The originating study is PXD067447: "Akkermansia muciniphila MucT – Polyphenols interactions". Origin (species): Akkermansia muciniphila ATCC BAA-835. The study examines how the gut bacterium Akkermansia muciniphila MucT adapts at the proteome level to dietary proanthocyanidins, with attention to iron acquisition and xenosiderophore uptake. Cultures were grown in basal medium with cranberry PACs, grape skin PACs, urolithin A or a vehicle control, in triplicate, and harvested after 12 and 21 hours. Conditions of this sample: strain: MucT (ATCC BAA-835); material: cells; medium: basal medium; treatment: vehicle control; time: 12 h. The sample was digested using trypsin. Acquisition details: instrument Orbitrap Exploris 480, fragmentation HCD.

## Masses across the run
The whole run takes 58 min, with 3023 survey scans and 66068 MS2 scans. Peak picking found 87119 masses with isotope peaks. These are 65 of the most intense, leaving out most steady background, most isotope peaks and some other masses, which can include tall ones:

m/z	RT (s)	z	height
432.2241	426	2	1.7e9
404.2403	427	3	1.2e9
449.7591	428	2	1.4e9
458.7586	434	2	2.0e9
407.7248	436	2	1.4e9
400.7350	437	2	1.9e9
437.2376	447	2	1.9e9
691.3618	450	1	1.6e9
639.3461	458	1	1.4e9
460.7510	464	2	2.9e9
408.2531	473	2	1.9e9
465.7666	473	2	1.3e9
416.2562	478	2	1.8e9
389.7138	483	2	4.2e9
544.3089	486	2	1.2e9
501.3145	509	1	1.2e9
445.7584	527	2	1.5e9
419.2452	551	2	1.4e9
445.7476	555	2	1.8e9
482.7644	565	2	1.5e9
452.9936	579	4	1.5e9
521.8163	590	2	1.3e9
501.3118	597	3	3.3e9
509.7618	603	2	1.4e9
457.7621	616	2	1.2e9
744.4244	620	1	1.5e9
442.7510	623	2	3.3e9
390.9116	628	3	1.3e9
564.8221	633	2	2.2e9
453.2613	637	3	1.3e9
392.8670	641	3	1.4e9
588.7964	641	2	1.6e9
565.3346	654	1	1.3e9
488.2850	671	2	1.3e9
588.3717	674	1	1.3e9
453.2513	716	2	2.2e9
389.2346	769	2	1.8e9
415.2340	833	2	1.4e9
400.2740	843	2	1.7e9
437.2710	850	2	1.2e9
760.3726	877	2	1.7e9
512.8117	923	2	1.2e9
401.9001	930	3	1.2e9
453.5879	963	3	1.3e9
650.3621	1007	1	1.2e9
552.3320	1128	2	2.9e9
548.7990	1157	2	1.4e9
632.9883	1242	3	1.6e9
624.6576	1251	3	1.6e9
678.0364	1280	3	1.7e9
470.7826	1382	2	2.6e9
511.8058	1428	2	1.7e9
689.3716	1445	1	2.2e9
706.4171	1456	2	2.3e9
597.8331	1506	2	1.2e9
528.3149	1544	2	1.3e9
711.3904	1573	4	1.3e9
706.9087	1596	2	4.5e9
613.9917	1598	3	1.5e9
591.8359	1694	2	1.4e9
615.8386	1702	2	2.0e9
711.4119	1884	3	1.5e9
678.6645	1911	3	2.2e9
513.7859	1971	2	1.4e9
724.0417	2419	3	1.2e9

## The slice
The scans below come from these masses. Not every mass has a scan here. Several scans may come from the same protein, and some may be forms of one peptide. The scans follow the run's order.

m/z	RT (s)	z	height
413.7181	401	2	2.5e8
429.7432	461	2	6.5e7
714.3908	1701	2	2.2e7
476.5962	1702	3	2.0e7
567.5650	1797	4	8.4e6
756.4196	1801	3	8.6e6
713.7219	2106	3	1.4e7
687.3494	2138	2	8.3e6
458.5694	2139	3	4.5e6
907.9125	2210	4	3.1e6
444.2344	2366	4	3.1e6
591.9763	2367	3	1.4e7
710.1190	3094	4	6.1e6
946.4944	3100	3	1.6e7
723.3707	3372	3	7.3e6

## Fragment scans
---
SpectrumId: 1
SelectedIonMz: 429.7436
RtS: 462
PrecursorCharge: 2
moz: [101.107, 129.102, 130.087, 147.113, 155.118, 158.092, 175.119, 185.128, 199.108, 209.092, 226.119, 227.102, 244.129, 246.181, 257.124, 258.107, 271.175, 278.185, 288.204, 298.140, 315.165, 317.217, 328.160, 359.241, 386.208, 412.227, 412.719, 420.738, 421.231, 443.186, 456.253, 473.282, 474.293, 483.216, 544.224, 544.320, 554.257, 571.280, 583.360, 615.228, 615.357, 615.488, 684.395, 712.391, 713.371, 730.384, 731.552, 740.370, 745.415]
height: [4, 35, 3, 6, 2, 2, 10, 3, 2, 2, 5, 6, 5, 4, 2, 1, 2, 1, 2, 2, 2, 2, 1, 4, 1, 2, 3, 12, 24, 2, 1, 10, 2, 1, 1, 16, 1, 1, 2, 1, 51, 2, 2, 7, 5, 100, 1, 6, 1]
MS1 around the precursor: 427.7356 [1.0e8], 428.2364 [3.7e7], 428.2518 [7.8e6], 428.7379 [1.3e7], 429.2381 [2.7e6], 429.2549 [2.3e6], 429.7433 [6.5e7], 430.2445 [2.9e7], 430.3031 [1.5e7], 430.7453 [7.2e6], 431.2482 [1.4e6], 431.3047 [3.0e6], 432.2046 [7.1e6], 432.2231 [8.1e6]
Peak annotations:
y1 +R 175.119
y2 +L 288.204
y3 +A 359.241
y4 +N 473.282
y5 +A 544.320
y6 +A 615.357
y7 +D 730.384
b2 +KD 244.129
b3 +A 315.165
b4 +A 386.208
b6 +NA 571.280
y1-NH3 158.092
y2-NH3 271.175
y4-NH3 456.253
b2-H2O 226.119
b2-NH3 227.102
b3-NH3 298.140
b5-NH3 483.216
b6-NH3 554.257
a1 101.107
parent-H2O^2+ 420.738
parent-NH3^2+ 421.231
AL internal 185.128
AAN internal 257.124
DAA internal 258.107
AANA internal 328.160
Putative peptide: KDAANALR (99%)
Source protein: Redoxin domain protein (Amuc_0260, B2UMF4)

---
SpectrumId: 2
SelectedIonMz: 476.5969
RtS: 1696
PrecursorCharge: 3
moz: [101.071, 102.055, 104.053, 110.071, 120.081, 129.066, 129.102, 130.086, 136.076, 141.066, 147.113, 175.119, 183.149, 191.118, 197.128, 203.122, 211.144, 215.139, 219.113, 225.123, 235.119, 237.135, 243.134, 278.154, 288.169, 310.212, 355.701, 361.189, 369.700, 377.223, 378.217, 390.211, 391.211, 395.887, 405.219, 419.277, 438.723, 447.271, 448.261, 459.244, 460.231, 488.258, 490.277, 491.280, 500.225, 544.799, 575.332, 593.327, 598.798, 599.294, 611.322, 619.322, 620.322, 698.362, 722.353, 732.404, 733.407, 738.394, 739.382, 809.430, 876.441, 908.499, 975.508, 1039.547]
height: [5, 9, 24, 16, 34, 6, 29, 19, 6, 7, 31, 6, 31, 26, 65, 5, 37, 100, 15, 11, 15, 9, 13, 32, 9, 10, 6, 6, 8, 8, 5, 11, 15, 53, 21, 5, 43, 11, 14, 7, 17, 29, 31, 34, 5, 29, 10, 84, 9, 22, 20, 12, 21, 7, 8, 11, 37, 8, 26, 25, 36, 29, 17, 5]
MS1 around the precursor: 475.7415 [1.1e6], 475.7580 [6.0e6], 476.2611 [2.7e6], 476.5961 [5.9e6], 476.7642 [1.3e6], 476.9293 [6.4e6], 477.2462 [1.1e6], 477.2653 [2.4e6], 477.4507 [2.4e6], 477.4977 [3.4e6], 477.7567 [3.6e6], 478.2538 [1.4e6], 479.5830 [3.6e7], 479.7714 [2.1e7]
Peak annotations:
y1 +K 147.113
y2 +M 278.154
y3 +V 377.223
y4 +A 448.261
y5 +Y 611.322
y6 +Q 739.382
y7 +H 876.441
y7^2+ 438.723
y8 +V 975.508
y8^2+ 488.258
y9^2+ +L 544.799
y10^2+ +P 593.327
y10^3+ 395.887
b2 +EL 243.134
y1-H2O 129.102
y1-NH3 130.086
y6-NH3 722.353
b2-H2O 225.123
a1 102.055
a2 215.139
LP-CO internal 183.149
LP internal 211.144
VH internal 237.135
PLV internal 310.212
PLVH internal 447.271
HQYA internal 500.225
PLVHQ internal 575.332
PLVHQY internal 738.394
Q immonium 101.071
M immonium 104.053
H immonium 110.071
Y immonium 136.076
Putative peptide: ELPLVHQYAVMK (99%)
Source protein: Redoxin domain protein (Amuc_0260, B2UMF4)

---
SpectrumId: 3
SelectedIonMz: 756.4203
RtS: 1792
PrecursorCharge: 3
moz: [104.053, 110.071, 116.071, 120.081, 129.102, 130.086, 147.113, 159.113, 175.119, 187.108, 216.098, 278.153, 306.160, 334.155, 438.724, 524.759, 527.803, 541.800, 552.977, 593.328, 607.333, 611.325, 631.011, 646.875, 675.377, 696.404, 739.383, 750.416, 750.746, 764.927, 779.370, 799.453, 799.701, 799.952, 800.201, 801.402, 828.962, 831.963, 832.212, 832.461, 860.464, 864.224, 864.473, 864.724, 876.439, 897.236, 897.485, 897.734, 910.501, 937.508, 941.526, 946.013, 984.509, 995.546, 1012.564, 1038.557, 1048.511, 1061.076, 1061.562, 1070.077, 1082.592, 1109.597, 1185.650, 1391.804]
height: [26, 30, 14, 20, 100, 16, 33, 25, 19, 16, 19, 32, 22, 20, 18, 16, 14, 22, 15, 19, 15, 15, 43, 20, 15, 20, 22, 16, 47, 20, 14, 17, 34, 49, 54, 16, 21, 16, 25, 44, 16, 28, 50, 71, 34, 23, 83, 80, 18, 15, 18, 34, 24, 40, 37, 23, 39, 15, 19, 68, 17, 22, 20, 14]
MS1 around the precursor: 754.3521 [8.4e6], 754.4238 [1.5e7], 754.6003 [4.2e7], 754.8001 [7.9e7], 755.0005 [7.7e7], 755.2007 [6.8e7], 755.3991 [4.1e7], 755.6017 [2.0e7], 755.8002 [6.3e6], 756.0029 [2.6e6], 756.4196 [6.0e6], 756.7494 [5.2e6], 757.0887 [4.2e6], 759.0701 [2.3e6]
Relative to scan 2, the neutral mass is about 839.47 Da heavier. Recurring here: that scan's y1, y2, y5, y6, y7, y7^2+ and y10^2+. Shifted by that mass: that scan's b2 to 1082.592 (b10 here).
Peak annotations:
y1 +K 147.113
y2 +M 278.153
y5 +YAV 611.325
y5^2+ 306.160
y6 +Q 739.383
y7 +H 876.439
y7^2+ 438.724
y10 +PLV 1185.650
y10^2+ 593.328
y16^2+ 941.526
y18^2+ +AA 1012.564
y18^3+ 675.377
y19^2+ +D 1070.077
b10 1082.592
b10^2+ 541.800
b12^2+ +PL 646.875
b13 +V 1391.804
b13^2+ 696.404
b14^2+ +H 764.927
b15^2+ +Q 828.962
b16^2+ +Y 910.501
b17^2+ +A 946.013
b18^2+ +V 995.546
b19^2+ +M 1061.076
y1-H2O 129.102
y1-NH3 130.086
y19-NH3^2+ 1061.562
b17-NH3^2+ 937.508
parent-H2O^3+ 750.416
parent-NH3^3+ 750.746
M immonium 104.053
H immonium 110.071
Putative peptide: KDAANALRELPLVHQYAVMK (99%)
Source protein: Redoxin domain protein (Amuc_0260, B2UMF4)

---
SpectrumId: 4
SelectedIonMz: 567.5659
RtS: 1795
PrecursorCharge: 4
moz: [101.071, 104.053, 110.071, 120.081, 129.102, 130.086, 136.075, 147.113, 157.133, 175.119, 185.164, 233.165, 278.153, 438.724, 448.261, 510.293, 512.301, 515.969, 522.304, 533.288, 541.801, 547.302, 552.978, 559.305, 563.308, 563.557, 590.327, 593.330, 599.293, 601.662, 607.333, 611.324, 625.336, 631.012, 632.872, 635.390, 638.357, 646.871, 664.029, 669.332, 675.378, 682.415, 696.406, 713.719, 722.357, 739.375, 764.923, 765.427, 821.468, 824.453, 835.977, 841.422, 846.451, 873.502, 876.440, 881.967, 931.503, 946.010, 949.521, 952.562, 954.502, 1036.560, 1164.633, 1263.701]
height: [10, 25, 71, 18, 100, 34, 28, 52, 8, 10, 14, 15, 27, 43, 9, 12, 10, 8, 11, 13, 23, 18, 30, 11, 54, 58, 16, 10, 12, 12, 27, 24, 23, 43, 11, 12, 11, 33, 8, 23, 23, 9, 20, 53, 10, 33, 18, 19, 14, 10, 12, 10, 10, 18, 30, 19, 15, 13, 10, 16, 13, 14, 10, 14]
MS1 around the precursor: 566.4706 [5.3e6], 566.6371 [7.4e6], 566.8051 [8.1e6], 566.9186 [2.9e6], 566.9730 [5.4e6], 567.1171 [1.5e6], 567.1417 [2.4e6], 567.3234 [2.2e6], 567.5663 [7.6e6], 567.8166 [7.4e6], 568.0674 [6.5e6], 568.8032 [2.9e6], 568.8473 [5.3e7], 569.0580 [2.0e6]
The same neutral mass as scan 3, in a different charge state and at about the same time. The peaks in common include that scan's y1, y2, y5, y6, y7, y7^2+, y10^2+ and y18^3+.
Peak annotations:
y1 +K 147.113
y2 +M 278.153
y4 +AV 448.261
y5 +Y 611.324
y6 +Q 739.375
y7 +H 876.440
y7^2+ 438.724
y10^2+ +PLV 593.330
y18^3+ 675.378
y19^3+ +D 713.719
b10^2+ 541.801
b11^2+ +P 590.327
b12^2+ +L 646.871
b13^2+ +V 696.406
b14^3+ +H 510.293
b15^3+ +Q 552.978
b16^3+ +Y 607.333
b17^2+ +A 946.010
b17^3+ 631.012
b18^3+ +V 664.029
y1-H2O 129.102
y1-NH3 130.086
y6-NH3 722.357
b10-NH3^2+ 533.288
b12-NH3^2+ 638.357
parent-NH3^4+ 563.308
Q immonium 101.071
M immonium 104.053
H immonium 110.071
Y immonium 136.075
parent-NH3^4+ 13C 563.557
Putative peptide: KDAANALRELPLVHQYAVMK (99%)
Source protein: Redoxin domain protein (Amuc_0260, B2UMF4)

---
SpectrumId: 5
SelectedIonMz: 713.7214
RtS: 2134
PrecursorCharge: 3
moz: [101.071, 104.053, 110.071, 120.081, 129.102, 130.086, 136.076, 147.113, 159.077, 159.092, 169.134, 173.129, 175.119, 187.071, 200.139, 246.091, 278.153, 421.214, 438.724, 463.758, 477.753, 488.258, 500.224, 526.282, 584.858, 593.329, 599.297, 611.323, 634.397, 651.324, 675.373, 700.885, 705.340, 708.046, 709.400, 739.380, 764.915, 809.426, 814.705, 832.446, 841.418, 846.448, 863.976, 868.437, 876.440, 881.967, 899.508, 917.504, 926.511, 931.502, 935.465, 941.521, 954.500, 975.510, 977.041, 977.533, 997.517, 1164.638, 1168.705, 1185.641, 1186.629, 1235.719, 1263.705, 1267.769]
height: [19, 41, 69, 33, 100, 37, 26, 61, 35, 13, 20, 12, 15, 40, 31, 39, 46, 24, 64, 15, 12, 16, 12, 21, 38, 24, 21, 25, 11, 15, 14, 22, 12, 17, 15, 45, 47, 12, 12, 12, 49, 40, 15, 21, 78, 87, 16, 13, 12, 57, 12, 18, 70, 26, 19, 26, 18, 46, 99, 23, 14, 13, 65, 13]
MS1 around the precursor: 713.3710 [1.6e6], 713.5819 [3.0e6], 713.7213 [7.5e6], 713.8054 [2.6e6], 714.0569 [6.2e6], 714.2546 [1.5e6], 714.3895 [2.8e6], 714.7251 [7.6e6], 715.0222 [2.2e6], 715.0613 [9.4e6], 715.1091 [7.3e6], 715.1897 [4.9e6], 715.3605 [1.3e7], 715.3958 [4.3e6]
Against scan 4, this peptide measures about 128.09 Da lighter. The peaks in common include that scan's y1, y2, y5, y6, y7, y7^2+, y10^2+ and y18^3+. Shifted by that mass, divided by the ion's charge: scan 4's b10^2+ to 477.753 (b9^2+ here), b11^2+ to 526.282 (b10^2+ here), b17^2+ to 881.967 (b16^2+ here).
Peak annotations:
y1 +K 147.113
y2 +M 278.153
y5 +YAV 611.323
y6 +Q 739.380
y7 +H 876.440
y7^2+ 438.724
y8 +V 975.510
y8^2+ 488.258
y10 +PL 1185.641
y10^2+ 593.329
y16^2+ 941.521
y17^2+ +A 977.041
y18^3+ +A 675.373
b2 +DA 187.071
b8 841.418
b8^2+ 421.214
b9 +L 954.500
b9^2+ 477.753
b10^2+ +P 526.282
b11 +L 1164.638
b12 +V 1263.705
b13^2+ +H 700.885
b14^2+ +Q 764.915
b15^2+ +Y 846.448
b16^2+ +A 881.967
b17^2+ +V 931.502
y1-H2O 129.102
y1-NH3 130.086
a2 159.077
a9 926.511
a12 1235.719
parent-NH3^3+ 708.046
HQYA internal 500.224
Q immonium 101.071
M immonium 104.053
H immonium 110.071
Y immonium 136.076
Putative peptide: DAANALRELPLVHQYAVMK (98%)
Source protein: Redoxin domain protein (Amuc_0260, B2UMF4)

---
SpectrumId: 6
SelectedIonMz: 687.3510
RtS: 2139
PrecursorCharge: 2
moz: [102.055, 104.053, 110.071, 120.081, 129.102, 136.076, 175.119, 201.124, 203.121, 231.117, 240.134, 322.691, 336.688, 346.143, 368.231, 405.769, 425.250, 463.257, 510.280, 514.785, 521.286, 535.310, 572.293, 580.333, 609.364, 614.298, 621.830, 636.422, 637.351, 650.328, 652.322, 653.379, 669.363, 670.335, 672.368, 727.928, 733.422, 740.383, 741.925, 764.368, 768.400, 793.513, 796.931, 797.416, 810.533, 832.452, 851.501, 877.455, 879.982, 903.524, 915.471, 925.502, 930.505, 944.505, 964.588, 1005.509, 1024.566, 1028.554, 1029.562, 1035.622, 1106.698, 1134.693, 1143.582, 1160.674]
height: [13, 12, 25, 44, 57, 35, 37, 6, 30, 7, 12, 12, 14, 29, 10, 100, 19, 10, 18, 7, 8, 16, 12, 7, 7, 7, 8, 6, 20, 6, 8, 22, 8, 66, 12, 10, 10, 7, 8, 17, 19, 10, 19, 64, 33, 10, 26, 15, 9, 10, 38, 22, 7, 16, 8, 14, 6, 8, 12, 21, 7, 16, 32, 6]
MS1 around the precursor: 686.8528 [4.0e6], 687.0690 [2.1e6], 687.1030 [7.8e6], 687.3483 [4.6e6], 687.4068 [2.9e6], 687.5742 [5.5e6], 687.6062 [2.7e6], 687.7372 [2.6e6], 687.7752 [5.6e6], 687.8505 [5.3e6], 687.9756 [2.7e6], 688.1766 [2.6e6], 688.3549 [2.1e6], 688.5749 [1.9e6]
Peak annotations:
y1 +R 175.119
y5 653.379
y6 +D 768.400
y7 +F 915.471
y8 +I 1028.554
y8^2+ 514.785
y9 +D 1143.582
y9^2+ 572.293
y10^2+ +V 621.830
b2 +MV 231.117
b3 +D 346.143
a2 203.121
E immonium 102.055
M immonium 104.053
H immonium 110.071
F immonium 120.081
Putative peptide: MVDIFDHVLER (99%)
Source protein: Redoxin domain protein (Amuc_0260, B2UMF4)
Looks chimeric with: RPELLLELAVKGMVPHTR (3+), giving y4 510.280, y7 797.416, b7 851.501, y8 925.502, b8 964.588, b9 1035.622, b10 1134.693

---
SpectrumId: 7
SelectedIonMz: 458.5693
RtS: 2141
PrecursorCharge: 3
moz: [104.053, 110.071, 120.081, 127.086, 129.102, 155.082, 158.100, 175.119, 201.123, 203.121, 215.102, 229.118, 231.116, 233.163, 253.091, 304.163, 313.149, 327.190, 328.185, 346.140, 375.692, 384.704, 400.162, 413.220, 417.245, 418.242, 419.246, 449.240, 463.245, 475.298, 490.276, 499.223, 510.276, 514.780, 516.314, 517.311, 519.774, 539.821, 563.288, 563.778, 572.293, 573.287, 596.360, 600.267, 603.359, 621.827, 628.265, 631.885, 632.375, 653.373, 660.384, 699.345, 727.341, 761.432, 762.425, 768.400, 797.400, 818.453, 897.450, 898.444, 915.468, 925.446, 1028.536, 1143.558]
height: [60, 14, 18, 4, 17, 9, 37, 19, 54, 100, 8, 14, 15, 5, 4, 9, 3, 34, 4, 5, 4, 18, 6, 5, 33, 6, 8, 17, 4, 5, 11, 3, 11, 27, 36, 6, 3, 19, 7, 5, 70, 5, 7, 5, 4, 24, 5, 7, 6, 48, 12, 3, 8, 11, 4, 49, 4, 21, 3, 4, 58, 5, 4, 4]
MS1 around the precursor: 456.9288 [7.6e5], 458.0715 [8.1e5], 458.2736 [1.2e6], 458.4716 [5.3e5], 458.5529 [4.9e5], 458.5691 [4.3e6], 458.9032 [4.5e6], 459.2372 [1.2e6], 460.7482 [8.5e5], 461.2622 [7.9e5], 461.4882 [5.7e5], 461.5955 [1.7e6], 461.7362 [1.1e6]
Same neutral mass as scan 6, at another charge and at about the same time. The peaks in common include that scan's b3, y1, y5, y6, y7, y8^2+, y9^2+ and y10^2+.
Peak annotations:
y1 +R 175.119
y2 +E 304.163
y3 +L 417.245
y4 +V 516.314
y5 +H 653.373
y5^2+ 327.190
y6 +D 768.400
y6^2+ 384.704
y7 +F 915.468
y8^2+ +I 514.780
y9^2+ +D 572.293
y10^2+ +V 621.827
b2 +MV 231.116
b3 +D 346.140
y7-H2O 897.450
y7-NH3 898.444
y9-H2O^2+ 563.288
y9-NH3^2+ 563.778
a2 203.121
DI-CO internal 201.123
VD internal 215.102
DI internal 229.118
DH internal 253.091
VDI internal 328.185
FDH internal 400.162
M immonium 104.053
H immonium 110.071
F immonium 120.081
Putative peptide: MVDIFDHVLER (99%)
Source protein: Redoxin domain protein (Amuc_0260, B2UMF4)

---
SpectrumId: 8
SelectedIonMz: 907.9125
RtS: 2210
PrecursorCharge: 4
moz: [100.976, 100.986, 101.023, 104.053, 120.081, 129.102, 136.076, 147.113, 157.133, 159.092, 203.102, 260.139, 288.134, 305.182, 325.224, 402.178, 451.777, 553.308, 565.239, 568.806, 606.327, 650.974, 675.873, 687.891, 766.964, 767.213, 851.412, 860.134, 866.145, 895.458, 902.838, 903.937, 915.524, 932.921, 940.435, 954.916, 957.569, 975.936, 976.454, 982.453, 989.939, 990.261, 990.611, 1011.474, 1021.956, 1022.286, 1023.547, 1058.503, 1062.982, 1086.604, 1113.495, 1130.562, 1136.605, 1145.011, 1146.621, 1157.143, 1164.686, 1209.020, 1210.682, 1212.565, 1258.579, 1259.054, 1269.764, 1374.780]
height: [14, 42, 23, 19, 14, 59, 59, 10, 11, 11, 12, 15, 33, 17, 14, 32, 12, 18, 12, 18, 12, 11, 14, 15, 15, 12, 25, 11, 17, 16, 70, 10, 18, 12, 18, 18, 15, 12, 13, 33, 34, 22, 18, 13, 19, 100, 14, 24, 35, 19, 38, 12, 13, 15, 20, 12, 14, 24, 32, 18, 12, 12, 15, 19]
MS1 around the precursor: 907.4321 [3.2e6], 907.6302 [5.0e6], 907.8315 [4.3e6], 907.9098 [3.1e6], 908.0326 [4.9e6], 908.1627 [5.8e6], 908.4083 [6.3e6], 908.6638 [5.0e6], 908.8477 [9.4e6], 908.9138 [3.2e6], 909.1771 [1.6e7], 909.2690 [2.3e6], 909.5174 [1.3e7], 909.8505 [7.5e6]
Peak annotations:
y1 +K 147.113
y5 606.327
y7 +NM 851.412
y8 +M 982.453
y9 +M 1113.495
y10 +V 1212.565
b10 1130.562
b17^2+ 940.435
b18^3+ +A 650.974
b19^2+ +A 1011.474
b20^2+ +C 1062.982
b22^2+ +YE 1209.020
b23^2+ +V 1258.579
y1-H2O 129.102
a2 157.133
M immonium 104.053
Y immonium 136.076
Putative peptide: ALQIMRDSNTKDDGGYNAACYEVMMNMAMEKK (90%)
Source protein: Redoxin domain protein (Amuc_0260, B2UMF4)
Looks chimeric with: RIPADQVDQLLTPIFDREAIKSAK (3+), giving y3 305.182, b5 553.308, b8 895.458, b10 1136.605, y12 1374.780

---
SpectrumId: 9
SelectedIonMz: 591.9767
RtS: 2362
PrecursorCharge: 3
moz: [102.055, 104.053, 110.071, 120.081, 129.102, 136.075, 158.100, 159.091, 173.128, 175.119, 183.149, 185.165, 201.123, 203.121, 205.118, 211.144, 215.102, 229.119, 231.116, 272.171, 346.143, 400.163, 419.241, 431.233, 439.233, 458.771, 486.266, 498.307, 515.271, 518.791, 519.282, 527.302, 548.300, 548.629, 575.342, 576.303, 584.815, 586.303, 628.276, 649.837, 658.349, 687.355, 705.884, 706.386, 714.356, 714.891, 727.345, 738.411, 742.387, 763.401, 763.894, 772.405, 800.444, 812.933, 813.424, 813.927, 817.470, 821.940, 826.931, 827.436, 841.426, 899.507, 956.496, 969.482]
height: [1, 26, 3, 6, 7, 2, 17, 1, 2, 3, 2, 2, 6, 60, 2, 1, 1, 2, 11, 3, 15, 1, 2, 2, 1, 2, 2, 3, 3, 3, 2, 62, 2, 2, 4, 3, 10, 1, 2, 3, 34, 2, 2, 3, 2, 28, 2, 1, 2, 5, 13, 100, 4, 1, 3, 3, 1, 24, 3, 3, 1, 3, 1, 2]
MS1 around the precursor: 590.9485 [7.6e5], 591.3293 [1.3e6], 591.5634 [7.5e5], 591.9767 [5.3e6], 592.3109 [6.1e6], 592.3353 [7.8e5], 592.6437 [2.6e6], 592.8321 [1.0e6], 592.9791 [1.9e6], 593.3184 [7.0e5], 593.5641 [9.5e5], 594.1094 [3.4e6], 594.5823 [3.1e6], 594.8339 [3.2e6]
Relative to scan 6, the neutral mass is about 400.22 Da heavier. Recurring here: scan 6's b2, b3 and y1. Moved by the same mass, divided by the ion's charge: scan 6's y8^2+ to 714.891 (y11^2+ here), y9^2+ to 772.405 (y12^2+ here), y10^2+ to 821.940 (y13^2+ here).
Peak annotations:
y1 +R 175.119
y2 +P 272.171
y3 +F 419.241
y4 +R 575.342
y6 +LE 817.470
y7^2+ +V 458.771
y8^2+ +H 527.302
y9^2+ +D 584.815
y10^2+ +F 658.349
y11^2+ +I 714.891
y12^2+ +D 772.405
y12^3+ 515.271
y13^2+ +V 821.940
b2 +MV 231.116
b3 +D 346.143
y5-NH3 687.355
y6-NH3 800.444
y7-NH3 899.507
y8-NH3^2+ 518.791
y9-NH3^2+ 576.303
y10-NH3^2+ 649.837
y11-H2O^2+ 705.884
y12-H2O^2+ 763.401
y12-NH3^2+ 763.894
y13-H2O^2+ 812.933
y13-NH3^2+ 813.424
a2 203.121
parent-NH3^3+ 586.303
DI-CO internal 201.123
VD internal 215.102
DI internal 229.119
FDH internal 400.163
VLER internal 498.307
E immonium 102.055
M immonium 104.053
H immonium 110.071
F immonium 120.081
y13-NH3^2+ 13C 813.927
Putative peptide: MVDIFDHVLERFPR (99%)
Source protein: Redoxin domain protein (Amuc_0260, B2UMF4)

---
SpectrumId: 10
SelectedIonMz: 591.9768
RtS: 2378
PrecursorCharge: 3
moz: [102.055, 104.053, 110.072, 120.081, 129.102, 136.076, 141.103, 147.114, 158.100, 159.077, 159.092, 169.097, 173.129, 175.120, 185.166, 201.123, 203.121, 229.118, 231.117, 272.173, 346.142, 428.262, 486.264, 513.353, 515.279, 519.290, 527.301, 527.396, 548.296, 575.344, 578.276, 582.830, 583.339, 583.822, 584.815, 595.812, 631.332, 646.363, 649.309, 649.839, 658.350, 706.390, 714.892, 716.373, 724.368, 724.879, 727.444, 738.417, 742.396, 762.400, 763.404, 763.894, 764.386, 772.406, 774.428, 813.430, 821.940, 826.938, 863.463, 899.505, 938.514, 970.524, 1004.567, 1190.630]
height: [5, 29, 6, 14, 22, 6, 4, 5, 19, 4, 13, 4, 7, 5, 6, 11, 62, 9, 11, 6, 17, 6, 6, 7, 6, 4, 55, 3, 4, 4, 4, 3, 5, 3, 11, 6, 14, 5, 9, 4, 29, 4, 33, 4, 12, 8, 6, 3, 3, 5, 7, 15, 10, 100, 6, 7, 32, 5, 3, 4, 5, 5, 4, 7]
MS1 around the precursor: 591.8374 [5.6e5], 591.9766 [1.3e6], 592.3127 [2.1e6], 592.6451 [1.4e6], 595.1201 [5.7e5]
The same precursor as scan 9 and at about the same time. The peaks in common include that scan's y2, y4, y8^2+, y9^2+, y10^2+, y11^2+, y12^2+ and y13^2+.
Peak annotations:
y1 +R 175.120
y2 +P 272.173
y4 +RF 575.344
y8^2+ 527.301
y9^2+ +D 584.815
y10^2+ +F 658.350
y11^2+ +I 714.892
y12^2+ +D 772.406
y13^2+ +V 821.940
y13^3+ 548.296
b2 +MV 231.117
b3 +D 346.142
y7-NH3 899.505
y10-NH3^2+ 649.839
y12-H2O^2+ 763.404
y12-NH3^2+ 763.894
y13-NH3^2+ 813.430
a2 203.121
DI-CO internal 201.123
DI internal 229.118
E immonium 102.055
M immonium 104.053
H immonium 110.072
F immonium 120.081
Putative peptide: MVDIFDHVLERFPR (99%)
Source protein: Redoxin domain protein (Amuc_0260, B2UMF4)

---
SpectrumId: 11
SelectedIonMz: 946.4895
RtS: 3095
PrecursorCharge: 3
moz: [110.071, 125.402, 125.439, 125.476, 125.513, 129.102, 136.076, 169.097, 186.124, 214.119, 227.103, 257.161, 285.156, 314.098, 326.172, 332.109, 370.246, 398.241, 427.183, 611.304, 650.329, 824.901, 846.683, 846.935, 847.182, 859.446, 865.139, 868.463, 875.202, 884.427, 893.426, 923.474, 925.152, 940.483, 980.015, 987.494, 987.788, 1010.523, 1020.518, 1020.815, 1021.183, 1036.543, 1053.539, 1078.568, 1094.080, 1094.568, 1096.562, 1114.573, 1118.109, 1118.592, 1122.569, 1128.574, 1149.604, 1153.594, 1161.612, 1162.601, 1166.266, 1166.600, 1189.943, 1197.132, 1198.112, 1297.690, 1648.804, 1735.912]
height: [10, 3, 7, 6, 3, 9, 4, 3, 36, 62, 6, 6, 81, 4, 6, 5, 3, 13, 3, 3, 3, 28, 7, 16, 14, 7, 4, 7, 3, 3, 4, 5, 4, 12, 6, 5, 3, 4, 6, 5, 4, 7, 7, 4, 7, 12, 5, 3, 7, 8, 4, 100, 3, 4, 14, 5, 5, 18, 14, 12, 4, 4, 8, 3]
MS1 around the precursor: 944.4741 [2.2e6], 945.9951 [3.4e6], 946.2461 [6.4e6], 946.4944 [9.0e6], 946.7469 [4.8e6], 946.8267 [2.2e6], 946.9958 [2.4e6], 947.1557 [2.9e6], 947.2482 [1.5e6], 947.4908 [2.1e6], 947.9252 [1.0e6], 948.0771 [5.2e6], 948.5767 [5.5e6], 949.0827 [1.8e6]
Peak annotations:
y14^2+ 859.446
y15^2+ +K 923.474
y16^2+ +L 980.015
y18^2+ +YI 1118.109
y19^2+ +S 1161.612
y20^2+ +A 1197.132
b3 +EDS 332.109
y1-H2O 129.102
b3-H2O 314.098
b4-H2O 427.183
parent-H2O^3+ 940.483
Y immonium 136.076
Putative peptide: EDSLASYILKILNGSEEMRKYSYK (90%)
Source protein: Redoxin domain protein (Amuc_0260, B2UMF4)
Looks chimeric with: NVAIPEVVADYIGRLVNATHPGESEASGGVKYGASPR (4+), giving b2 214.119, b3 285.156, b4 398.241, y6 650.329, y11 1078.568, y12 1149.604, y17 1648.804

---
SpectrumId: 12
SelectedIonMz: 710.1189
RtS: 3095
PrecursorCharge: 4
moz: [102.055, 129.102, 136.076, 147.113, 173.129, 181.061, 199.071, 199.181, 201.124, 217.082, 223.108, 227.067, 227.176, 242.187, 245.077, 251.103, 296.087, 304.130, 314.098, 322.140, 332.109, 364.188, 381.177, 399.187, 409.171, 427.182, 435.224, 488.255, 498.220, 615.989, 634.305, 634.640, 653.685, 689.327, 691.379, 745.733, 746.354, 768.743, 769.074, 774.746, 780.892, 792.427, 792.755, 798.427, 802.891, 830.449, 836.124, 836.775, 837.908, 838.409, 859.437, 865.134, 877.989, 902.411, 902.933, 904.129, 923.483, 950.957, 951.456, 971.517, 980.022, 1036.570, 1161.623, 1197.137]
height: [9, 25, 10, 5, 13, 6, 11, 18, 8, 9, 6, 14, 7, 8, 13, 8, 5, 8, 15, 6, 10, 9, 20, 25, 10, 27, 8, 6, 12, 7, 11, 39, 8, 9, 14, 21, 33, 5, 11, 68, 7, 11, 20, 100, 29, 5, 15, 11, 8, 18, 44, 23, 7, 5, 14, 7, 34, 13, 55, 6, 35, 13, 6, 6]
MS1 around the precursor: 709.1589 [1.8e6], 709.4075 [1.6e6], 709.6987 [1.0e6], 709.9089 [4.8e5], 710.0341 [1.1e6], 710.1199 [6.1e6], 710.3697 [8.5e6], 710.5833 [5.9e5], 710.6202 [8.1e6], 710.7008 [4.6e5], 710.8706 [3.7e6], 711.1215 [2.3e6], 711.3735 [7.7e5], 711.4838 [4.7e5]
The same neutral mass as scan 11, at another charge and at about the same time. Shared peaks include scan 11's b3, y14^2+, y15^2+, y16^2+, y19^2+ and y20^2+.
Peak annotations:
y1 +K 147.113
y7^2+ 488.255
y11^2+ 689.327
y12^2+ +N 746.354
y13^2+ +L 802.891
y14^2+ +I 859.437
y15^2+ +K 923.483
y15^3+ 615.989
y16^2+ +L 980.022
y16^3+ 653.685
y17^2+ +I 1036.570
y17^3+ 691.379
y18^3+ +Y 745.733
y19^2+ +S 1161.623
y19^3+ 774.746
y20^2+ +A 1197.137
y20^3+ 798.427
y21^3+ +L 836.124
y22^3+ +S 865.134
b2 +ED 245.077
b3 +S 332.109
y1-H2O 129.102
y16-NH3^2+ 971.517
b2-H2O 227.067
b3-H2O 314.098
b4-H2O 427.182
b5-H2O 498.220
a1 102.055
a2 217.082
SL-CO internal 173.129
IL-CO internal 199.181
SL internal 201.124
SY-CO internal 223.108
IL internal 227.176
LK internal 242.187
SY internal 251.103
ASY-H2O internal 304.130
ASY internal 322.140
SYI internal 364.188
LASY internal 435.224
Y immonium 136.076
Putative peptide: EDSLASYILKILNGSEEMRKYSYK (99%)
Source protein: Redoxin domain protein (Amuc_0260, B2UMF4)

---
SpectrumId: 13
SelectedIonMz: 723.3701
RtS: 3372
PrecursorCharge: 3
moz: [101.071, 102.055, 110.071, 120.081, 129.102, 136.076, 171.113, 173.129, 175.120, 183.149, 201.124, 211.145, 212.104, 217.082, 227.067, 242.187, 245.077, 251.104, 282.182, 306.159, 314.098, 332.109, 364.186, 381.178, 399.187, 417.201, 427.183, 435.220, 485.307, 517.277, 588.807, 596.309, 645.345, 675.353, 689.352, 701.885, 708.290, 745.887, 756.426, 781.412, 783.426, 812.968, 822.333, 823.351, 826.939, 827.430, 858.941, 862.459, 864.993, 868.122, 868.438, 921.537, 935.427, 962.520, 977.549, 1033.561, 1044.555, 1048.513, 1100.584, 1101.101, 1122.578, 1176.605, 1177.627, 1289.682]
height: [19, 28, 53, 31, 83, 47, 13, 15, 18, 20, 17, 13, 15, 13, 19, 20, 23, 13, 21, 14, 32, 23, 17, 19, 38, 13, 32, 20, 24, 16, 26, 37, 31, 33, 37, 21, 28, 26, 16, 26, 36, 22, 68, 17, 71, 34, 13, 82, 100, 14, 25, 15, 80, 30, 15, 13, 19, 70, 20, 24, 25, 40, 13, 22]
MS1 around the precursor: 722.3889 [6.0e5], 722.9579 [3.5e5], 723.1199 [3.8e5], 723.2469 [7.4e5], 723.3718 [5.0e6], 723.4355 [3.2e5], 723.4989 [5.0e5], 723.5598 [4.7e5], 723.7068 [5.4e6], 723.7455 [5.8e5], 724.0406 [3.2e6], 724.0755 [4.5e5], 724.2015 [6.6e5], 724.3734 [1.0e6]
Relative to scan 12, the neutral mass is about 669.36 Da lighter. Recurring here: that scan's b2 and b3. Shifted by that mass, divided by the ion's charge: scan 12's y15^2+ to 588.807 (y10^2+ here), y16^2+ to 645.345 (y11^2+ here), y17^2+ to 701.885 (y12^2+ here), y19^2+ to 826.939 (y14^2+ here), y20^2+ to 862.459 (y15^2+ here).
Peak annotations:
y1 +R 175.120
y2 +M 306.159
y7 822.333
y8 +L 935.427
y9 +I 1048.513
y10 +K 1176.605
y10^2+ 588.807
y11 +L 1289.682
y11^2+ 645.345
y12^2+ +I 701.885
y13^2+ +Y 783.426
y14^2+ +S 826.939
y15^2+ +A 862.459
y17^2+ +SL 962.520
b2 +ED 245.077
b3 +S 332.109
b2-H2O 227.067
b3-H2O 314.098
b4-H2O 427.183
b16-NH3^2+ 858.941
a1 102.055
a2 217.082
SL-CO internal 173.129
SL internal 201.124
LK internal 242.187
SY internal 251.104
SYI internal 364.186
Y immonium 136.076
Putative peptide: EDSLASYILKILNGSEEMR (99%)
Source protein: Redoxin domain protein (Amuc_0260, B2UMF4)

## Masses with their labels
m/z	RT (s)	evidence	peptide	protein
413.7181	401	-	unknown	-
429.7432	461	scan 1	KDAANALR	Redoxin domain protein (B2UMF4)
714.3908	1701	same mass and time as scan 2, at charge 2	ELPLVHQYAVMK	Redoxin domain protein (B2UMF4)
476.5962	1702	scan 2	ELPLVHQYAVMK	Redoxin domain protein (B2UMF4)
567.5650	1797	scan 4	KDAANALRELPLVHQYAVMK	Redoxin domain protein (B2UMF4)
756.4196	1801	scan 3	KDAANALRELPLVHQYAVMK	Redoxin domain protein (B2UMF4)
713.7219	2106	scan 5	DAANALRELPLVHQYAVMK	Redoxin domain protein (B2UMF4)
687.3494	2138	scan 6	MVDIFDHVLER	Redoxin domain protein (B2UMF4)
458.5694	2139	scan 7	MVDIFDHVLER	Redoxin domain protein (B2UMF4)
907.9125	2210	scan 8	ALQIMRDSNTKDDGGYNAACYEVMMNMAMEKK	Redoxin domain protein (B2UMF4)
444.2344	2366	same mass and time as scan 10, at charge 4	MVDIFDHVLERFPR	Redoxin domain protein (B2UMF4)
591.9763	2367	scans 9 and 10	MVDIFDHVLERFPR	Redoxin domain protein (B2UMF4)
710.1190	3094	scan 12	EDSLASYILKILNGSEEMRKYSYK	Redoxin domain protein (B2UMF4)
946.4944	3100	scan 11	EDSLASYILKILNGSEEMRKYSYK	Redoxin domain protein (B2UMF4)
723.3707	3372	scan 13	EDSLASYILKILNGSEEMR	Redoxin domain protein (B2UMF4)

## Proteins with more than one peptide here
- Scans 1, 2, 3, 4, 5, 6, 7, 8, 9, 10, 11, 12 and 13: 9 peptides of Redoxin domain protein (Amuc_0260, B2UMF4). These scans cover residues 623-660, 665-696 and 703-722 of its 730 residues.